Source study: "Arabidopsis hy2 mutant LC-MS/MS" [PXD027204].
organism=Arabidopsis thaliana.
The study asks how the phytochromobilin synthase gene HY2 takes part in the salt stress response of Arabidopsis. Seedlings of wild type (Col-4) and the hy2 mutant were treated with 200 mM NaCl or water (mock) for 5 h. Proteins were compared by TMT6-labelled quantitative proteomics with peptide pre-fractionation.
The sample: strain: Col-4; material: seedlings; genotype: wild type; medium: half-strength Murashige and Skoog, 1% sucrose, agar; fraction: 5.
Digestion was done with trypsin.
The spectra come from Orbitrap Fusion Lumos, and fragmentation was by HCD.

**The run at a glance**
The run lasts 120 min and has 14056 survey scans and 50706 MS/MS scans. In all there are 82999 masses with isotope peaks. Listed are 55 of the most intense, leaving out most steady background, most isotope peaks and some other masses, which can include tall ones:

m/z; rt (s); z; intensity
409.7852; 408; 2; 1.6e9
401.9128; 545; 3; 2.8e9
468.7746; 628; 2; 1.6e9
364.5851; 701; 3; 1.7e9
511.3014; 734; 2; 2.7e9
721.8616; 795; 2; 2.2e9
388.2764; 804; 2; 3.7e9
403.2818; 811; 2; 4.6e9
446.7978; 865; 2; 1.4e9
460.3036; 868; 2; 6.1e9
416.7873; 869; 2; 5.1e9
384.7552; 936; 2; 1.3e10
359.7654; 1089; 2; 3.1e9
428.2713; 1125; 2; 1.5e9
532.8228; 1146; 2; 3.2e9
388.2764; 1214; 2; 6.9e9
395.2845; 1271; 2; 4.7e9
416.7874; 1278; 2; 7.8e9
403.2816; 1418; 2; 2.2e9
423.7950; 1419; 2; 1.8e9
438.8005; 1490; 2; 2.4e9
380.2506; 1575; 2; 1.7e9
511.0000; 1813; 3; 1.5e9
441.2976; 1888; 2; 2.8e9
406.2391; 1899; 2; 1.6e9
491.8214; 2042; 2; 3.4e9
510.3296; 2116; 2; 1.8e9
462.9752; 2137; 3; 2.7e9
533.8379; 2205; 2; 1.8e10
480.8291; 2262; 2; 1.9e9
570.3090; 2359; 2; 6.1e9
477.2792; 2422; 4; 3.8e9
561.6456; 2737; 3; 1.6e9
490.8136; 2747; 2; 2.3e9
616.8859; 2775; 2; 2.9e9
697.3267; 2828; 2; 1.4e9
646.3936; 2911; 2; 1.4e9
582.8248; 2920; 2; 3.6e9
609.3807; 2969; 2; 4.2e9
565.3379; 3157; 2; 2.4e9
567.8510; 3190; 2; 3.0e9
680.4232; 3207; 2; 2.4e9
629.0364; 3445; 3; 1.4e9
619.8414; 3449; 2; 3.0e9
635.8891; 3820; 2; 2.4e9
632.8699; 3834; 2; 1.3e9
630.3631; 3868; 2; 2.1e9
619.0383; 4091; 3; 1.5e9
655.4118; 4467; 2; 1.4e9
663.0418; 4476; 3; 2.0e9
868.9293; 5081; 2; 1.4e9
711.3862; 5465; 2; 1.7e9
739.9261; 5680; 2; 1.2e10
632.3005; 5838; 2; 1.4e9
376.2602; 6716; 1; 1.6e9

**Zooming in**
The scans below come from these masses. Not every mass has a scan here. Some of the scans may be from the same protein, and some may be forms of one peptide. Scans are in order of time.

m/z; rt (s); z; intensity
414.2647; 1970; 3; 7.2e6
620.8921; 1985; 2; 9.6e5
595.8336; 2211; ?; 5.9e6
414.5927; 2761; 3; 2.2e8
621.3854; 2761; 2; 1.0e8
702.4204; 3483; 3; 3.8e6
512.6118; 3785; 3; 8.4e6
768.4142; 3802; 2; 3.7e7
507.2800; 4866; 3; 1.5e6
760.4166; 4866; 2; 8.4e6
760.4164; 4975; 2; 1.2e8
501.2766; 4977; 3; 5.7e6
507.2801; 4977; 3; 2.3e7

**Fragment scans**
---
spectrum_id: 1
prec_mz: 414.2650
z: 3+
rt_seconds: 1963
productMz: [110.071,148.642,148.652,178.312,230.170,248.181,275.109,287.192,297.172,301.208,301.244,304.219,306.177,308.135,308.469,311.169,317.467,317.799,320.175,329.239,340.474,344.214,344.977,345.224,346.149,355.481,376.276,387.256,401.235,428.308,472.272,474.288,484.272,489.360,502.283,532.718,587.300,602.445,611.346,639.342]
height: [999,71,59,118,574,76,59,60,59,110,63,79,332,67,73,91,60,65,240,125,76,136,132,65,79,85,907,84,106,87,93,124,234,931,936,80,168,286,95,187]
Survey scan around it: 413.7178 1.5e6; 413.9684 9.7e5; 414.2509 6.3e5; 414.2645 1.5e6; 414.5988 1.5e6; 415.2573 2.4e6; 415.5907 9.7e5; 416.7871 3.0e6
Annotated peaks: immonium H at 110.071, b3 at 502.283, y2 at 489.360, y1 at 376.276, tag ion at 230.170, y3 at 602.445, b4 2+ at 320.175, b3-H2O at 484.272, b4 at 639.342, b1 at 344.214, a3 at 474.288, a4 at 611.346, b4-H2O 2+ at 311.169, a2 at 387.256
Peptide: [TMT6plex]-NASHLLK[TMT6plex] (0.95)
From: Glyceraldehyde-3-phosphate dehydrogenase GAPB, chloroplastic (GAPB, P25857)

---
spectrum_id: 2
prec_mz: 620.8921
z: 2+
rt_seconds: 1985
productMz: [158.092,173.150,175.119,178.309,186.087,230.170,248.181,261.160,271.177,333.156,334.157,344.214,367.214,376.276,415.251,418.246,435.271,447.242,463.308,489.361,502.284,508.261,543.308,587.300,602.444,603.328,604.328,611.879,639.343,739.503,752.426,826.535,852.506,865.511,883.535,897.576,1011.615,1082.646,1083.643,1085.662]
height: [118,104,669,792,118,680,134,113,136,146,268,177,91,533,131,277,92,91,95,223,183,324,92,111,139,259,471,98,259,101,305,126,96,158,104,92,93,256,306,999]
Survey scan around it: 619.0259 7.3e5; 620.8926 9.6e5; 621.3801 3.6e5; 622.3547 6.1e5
Same neutral mass as scan 1, at another charge and at about the same time. Recurring here: that scan's b1, b3, b4, y1, y2 and y3.
Annotated peaks: tag ion at 230.170, y1 at 376.276, b5 at 752.426, b4 at 639.343, y2 at 489.361, b3 at 502.284, b1 at 344.214, b6 at 865.511, y3 at 602.444, b2 at 415.251, y5 at 826.535, y4 at 739.503, y6 at 897.576
Peptide: [TMT6plex]-NASHLLK[TMT6plex] (0.99)
From: Glyceraldehyde-3-phosphate dehydrogenase GAPB, chloroplastic (GAPB, P25857)

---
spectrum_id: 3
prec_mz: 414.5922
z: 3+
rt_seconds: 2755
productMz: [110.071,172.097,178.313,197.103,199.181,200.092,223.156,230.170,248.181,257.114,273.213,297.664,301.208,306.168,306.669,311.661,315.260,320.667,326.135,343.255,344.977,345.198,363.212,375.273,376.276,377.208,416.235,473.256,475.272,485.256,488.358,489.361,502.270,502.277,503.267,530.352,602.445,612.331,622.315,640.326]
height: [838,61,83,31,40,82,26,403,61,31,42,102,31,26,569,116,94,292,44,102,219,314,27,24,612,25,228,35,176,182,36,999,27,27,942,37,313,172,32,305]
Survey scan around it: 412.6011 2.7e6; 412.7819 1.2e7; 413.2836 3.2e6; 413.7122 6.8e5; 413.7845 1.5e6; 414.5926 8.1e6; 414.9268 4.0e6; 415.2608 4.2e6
Against scan 1, this peptide measures about 0.98 Da heavier. The peaks in common include that scan's y1, y2 and y3. Shifted by that mass, divided by the ion's charge: that scan's b1 to 345.198, b3 to 503.267, b4 to 640.326, b4 2+ to 320.667.
Annotated peaks: y2 at 489.361, b3 at 503.267, immonium H at 110.071, y1 at 376.276, tag ion at 230.170, b1 at 345.198, y3 at 602.445, b4 at 640.326, b4 2+ at 320.667, b2 at 416.235, b3-H2O at 485.256, a3 at 475.272, a4 at 612.331, b4-H2O 2+ at 311.661, b4-H2O at 622.315, b5 2+ at 377.208
Peptide: [TMT6plex]-N[Deamidated]ASHLLK[TMT6plex] (0.99)
From: Glyceraldehyde-3-phosphate dehydrogenase GAPB, chloroplastic (GAPB, P25857)

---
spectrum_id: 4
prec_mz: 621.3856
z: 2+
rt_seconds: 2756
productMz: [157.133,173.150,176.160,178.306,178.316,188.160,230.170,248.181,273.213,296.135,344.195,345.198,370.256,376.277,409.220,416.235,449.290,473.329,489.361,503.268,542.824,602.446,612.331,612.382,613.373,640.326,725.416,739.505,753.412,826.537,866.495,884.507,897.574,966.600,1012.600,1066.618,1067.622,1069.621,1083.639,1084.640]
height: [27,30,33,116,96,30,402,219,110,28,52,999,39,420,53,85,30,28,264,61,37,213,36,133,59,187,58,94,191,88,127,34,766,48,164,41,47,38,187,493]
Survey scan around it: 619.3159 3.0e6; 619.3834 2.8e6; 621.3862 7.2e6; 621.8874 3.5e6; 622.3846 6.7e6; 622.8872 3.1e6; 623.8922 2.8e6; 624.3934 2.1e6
The same neutral mass as scan 3, at another charge and at about the same time. The peaks in common include that scan's b1, b2, b3, b4, y1, y2 and y3.
Annotated peaks: b1 at 345.198, y6 at 897.574, y1 at 376.277, tag ion at 230.170, y2 at 489.361, y3 at 602.446, b5 at 753.412, b4 at 640.326, p-H2O 2+ at 612.382, b6 at 866.495, y4 at 739.505, y5 at 826.537, b2 at 416.235, b3 at 503.268, a5 at 725.416, internal-ASHL at 409.220, y4 2+ at 370.256, a4 at 612.331, y6 2+ at 449.290, internal-ASH at 296.135
Peptide: [TMT6plex]-N[Deamidated]ASHLLK[TMT6plex] (0.99)
From: Glyceraldehyde-3-phosphate dehydrogenase GAPB, chloroplastic (GAPB, P25857)

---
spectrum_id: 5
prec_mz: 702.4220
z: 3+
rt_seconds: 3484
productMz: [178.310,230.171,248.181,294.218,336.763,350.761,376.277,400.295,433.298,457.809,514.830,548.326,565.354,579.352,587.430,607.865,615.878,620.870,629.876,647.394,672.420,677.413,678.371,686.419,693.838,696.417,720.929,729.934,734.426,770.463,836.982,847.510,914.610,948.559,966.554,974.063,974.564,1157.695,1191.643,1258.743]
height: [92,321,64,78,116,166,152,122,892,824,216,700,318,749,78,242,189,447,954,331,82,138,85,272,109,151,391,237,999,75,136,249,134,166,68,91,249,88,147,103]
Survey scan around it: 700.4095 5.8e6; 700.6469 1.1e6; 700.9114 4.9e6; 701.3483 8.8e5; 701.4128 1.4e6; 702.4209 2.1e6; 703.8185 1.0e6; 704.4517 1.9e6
Annotated peaks: y5 at 734.426, b7 2+ at 629.876, y2 at 433.298, b4 2+ at 457.809, b6 2+ at 579.352, y3 at 548.326, b7-H2O 2+ at 620.870, b9-H2O 2+ at 720.929, y4 at 647.394, tag ion at 230.171, b8 2+ at 686.419, y6 at 847.510, b9 2+ at 729.934, b5 2+ at 514.830, y7 at 948.559, b2 2+ at 350.761, y1 at 376.277, p-H2O 3+ at 696.417, y9 at 1191.643, b8-H2O 2+ at 677.413, b11 2+ at 836.982, b4 at 914.610, b3 2+ at 400.295, b7 at 1258.743, b6 at 1157.695, b1 2+ at 294.218, b1 at 587.430, b10-H2O 2+ at 770.463
Peptide: [TMT6plex]-K[TMT6plex]IVDNETISVDGK[TMT6plex] (0.99)
From: Glyceraldehyde-3-phosphate dehydrogenase GAPB, chloroplastic (GAPB, P25857)

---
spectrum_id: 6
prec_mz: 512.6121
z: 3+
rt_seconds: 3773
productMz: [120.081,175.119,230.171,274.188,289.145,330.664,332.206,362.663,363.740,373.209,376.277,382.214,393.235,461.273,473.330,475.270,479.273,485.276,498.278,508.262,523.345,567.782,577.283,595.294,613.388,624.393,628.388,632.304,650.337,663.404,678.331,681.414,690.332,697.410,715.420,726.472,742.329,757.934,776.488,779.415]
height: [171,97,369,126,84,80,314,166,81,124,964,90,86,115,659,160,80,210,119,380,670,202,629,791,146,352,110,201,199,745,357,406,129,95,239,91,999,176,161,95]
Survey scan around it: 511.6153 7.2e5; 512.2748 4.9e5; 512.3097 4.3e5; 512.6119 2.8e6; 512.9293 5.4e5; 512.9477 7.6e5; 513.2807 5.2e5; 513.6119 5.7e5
Annotated peaks: b4 at 742.329, y1 at 376.277, b3 at 595.294, y4-H2O at 663.404, y2 at 523.345, b3-H2O at 577.283, y4 at 681.414, b2 at 508.262, tag ion at 230.171, b4-CH4SO at 678.331, y3 at 624.393, y4-H2O 2+ at 332.206, immonium F at 120.081, y5-H2O at 776.488, b1 at 393.235
Peptide: [TMT6plex]-YDSM[Oxidation]LGTFK[TMT6plex] (0.99)
From: Glyceraldehyde-3-phosphate dehydrogenase GAPB, chloroplastic (GAPB, P25857)

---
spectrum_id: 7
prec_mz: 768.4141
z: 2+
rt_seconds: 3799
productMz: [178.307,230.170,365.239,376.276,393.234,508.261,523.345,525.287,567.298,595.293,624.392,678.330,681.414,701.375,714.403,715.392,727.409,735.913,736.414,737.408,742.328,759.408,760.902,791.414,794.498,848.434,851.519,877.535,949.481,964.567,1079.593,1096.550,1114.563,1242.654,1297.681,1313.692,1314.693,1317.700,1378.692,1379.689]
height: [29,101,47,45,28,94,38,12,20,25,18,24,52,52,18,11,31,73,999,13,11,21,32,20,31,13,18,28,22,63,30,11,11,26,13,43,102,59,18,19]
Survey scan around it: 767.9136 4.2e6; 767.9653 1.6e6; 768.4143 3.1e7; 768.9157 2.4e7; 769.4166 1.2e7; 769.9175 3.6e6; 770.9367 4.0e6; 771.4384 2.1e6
Same neutral mass as scan 6, at another charge and at about the same time. Recurring here: scan 6's b1, b2, b3, b4, y1, y2, y3 and y4.
Annotated peaks: p-CH4SO 2+ at 736.414, tag ion at 230.170, b2 at 508.261, y7-CH4SO at 964.567, y4 at 681.414, a1 at 365.239, y1 at 376.276, y2 at 523.345, y5 at 794.498, y8-CH4SO at 1079.593, y6-CH4SO at 877.535, b1 at 393.234, b3 at 595.293, b4-CH4SO at 678.330, b7-CH4SO at 949.481, p-H2O 2+ at 759.408, a3 at 567.298, b5-CH4SO at 791.414, y3 at 624.392, b6-CH4SO at 848.434, b4 at 742.328, b8-CH4SO at 1096.550
Peptide: [TMT6plex]-YDSM[Oxidation]LGTFK[TMT6plex] (0.99)
From: Glyceraldehyde-3-phosphate dehydrogenase GAPB, chloroplastic (GAPB, P25857)

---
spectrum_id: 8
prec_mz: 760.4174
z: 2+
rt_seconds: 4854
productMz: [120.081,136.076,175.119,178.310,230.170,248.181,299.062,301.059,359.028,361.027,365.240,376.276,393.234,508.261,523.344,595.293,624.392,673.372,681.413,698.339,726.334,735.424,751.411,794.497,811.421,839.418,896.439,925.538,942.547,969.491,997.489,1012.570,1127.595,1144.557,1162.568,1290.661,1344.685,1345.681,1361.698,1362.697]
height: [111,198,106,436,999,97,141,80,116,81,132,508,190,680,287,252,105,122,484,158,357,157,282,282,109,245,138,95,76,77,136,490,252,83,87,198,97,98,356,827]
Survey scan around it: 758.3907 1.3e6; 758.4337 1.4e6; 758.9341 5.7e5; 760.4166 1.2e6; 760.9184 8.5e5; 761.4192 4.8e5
Against scan 7, this peptide measures about 15.99 Da lighter. The peaks in common include scan 7's b1, b2, b3, y1, y2, y3, y4 and y5. Shifted by that mass: scan 7's b4 to 726.334.
Annotated peaks: tag ion at 230.170, b2 at 508.261, y1 at 376.276, y7 at 1012.570, y4 at 681.413, b4 at 726.334, y2 at 523.344, y5 at 794.497, p-H2O 2+ at 751.411, y8 at 1127.595, b3 at 595.293, b5 at 839.418, immonium Y at 136.076, b1 at 393.234, a4 at 698.339, b6 at 896.439, b7 at 997.489, a1 at 365.240, immonium F at 120.081, a5 at 811.421, y3 at 624.392, y6 at 925.538, b8 at 1144.557, a7 at 969.491
Peptide: [TMT6plex]-YDSMLGTFK[TMT6plex] (0.99)
From: Glyceraldehyde-3-phosphate dehydrogenase GAPB, chloroplastic (GAPB, P25857)

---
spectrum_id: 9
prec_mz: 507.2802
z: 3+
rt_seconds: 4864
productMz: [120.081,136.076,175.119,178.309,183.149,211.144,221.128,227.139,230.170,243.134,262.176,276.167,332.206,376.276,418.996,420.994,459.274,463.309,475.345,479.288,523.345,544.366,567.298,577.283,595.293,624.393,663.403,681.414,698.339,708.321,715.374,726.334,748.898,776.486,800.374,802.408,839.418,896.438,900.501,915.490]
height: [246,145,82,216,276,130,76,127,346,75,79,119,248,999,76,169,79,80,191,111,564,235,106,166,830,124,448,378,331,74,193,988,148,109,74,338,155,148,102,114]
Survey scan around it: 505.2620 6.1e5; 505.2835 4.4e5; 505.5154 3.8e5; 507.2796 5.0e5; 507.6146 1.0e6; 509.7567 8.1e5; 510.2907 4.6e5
The same neutral mass as scan 8, in a different charge state and at about the same time. Recurring here: that scan's b3, b4, b5, b6, y1, y2, y3 and y4.
Annotated peaks: y1 at 376.276, b4 at 726.334, b3 at 595.293, y2 at 523.345, y4-H2O at 663.403, y4 at 681.414, tag ion at 230.170, a4 at 698.339, y4-H2O 2+ at 332.206, immonium F at 120.081, b3-H2O at 577.283, b5 at 839.418, b6 at 896.438, immonium Y at 136.076, y3 at 624.393, y5-H2O at 776.486, a3 at 567.298, y2 2+ at 262.176, b4-H2O at 708.321
Peptide: [TMT6plex]-YDSMLGTFK[TMT6plex] (0.99)
From: Glyceraldehyde-3-phosphate dehydrogenase GAPB, chloroplastic (GAPB, P25857)

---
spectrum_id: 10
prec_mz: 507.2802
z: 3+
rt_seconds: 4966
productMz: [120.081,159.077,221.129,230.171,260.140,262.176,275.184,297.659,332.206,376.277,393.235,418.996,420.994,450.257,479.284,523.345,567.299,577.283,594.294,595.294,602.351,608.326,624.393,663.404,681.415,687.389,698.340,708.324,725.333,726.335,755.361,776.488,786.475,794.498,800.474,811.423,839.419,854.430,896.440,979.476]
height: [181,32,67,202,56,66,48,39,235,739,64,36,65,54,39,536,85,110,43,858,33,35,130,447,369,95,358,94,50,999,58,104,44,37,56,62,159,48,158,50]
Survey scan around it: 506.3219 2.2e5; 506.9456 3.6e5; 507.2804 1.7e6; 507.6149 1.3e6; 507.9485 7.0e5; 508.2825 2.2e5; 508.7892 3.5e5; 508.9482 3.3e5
The same precursor as scan 9, but 2 min later. The peaks in common include scan 9's b4, b5, b6, y1, y2, y2 2+, y3 and y4.
Annotated peaks: b4 at 726.335, b3 at 595.294, y1 at 376.277, y2 at 523.345, y4-H2O at 663.404, y4 at 681.415, a4 at 698.340, y4-H2O 2+ at 332.206, tag ion at 230.171, immonium F at 120.081, b5 at 839.419, b6 at 896.440, y3 at 624.393, b3-H2O at 577.283, y5-H2O at 776.488, b4-H2O at 708.324, a3 at 567.299, y2 2+ at 262.176, b1 at 393.235, a5 at 811.423, b7-H2O at 979.476, y5 at 794.498, internal-GT at 159.077
Peptide: [TMT6plex]-YDSMLGTFK[TMT6plex] (0.99)
From: Glyceraldehyde-3-phosphate dehydrogenase GAPB, chloroplastic (GAPB, P25857)

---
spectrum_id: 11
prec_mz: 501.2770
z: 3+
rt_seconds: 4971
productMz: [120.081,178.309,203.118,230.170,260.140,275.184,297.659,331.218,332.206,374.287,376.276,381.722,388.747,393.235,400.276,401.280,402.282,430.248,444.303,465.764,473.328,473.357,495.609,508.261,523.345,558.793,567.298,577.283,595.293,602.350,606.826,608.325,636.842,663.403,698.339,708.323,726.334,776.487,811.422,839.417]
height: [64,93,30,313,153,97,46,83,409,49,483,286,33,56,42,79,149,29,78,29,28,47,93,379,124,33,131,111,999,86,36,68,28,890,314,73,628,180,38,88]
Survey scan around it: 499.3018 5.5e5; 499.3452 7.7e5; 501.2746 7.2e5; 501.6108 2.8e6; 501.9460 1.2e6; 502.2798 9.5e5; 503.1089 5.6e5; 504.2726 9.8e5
Compared with scan 9, this peptide measures about 18.01 Da lighter. The peaks in common include scan 9's b3, b4, b5, y1 and y2. Shifted by that mass: scan 9's y4 to 663.403.
Annotated peaks: b3 at 595.293, y4 at 663.403, b4 at 726.334, y1 at 376.276, y4 2+ at 332.206, b2 at 508.261, a4 at 698.339, tag ion at 230.170, y5 at 776.487, a3 at 567.298, y2 at 523.345, b3-H2O at 577.283, b5 at 839.417, b4-H2O at 708.323, immonium F at 120.081, b1 at 393.235, a5 at 811.422, y5 2+ at 388.747
Peptide: [TMT6plex]-YDSMLGT[Dehydrated]FK[TMT6plex] (0.90)
From: Glyceraldehyde-3-phosphate dehydrogenase GAPB, chloroplastic (GAPB, P25857)

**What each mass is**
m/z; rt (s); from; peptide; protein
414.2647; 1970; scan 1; [TMT6plex]-NASHLLK[TMT6plex]; GAPB
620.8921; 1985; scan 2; [TMT6plex]-NASHLLK[TMT6plex]; GAPB
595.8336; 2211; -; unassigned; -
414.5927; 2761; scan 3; [TMT6plex]-N[Deamidated]ASHLLK[TMT6plex]; GAPB
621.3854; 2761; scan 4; [TMT6plex]-N[Deamidated]ASHLLK[TMT6plex]; GAPB
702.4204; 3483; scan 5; [TMT6plex]-K[TMT6plex]IVDNETISVDGK[TMT6plex]; GAPB
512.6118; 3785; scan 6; [TMT6plex]-YDSM[Oxidation]LGTFK[TMT6plex]; GAPB
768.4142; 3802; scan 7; [TMT6plex]-YDSM[Oxidation]LGTFK[TMT6plex]; GAPB
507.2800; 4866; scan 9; [TMT6plex]-YDSMLGTFK[TMT6plex]; GAPB
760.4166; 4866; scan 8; [TMT6plex]-YDSMLGTFK[TMT6plex]; GAPB
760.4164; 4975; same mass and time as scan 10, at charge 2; [TMT6plex]-YDSMLGTFK[TMT6plex]; GAPB
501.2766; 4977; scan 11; [TMT6plex]-YDSMLGT[Dehydrated]FK[TMT6plex]; GAPB
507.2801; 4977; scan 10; [TMT6plex]-YDSMLGTFK[TMT6plex]; GAPB

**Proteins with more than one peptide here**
- Scans 1, 2, 3, 4, 5, 6, 7, 8, 9, 10 and 11: 3 peptides of Glyceraldehyde-3-phosphate dehydrogenase GAPB, chloroplastic (GAPB, P25857). These scans cover residues 121-136 and 140-152 of its 447 residues.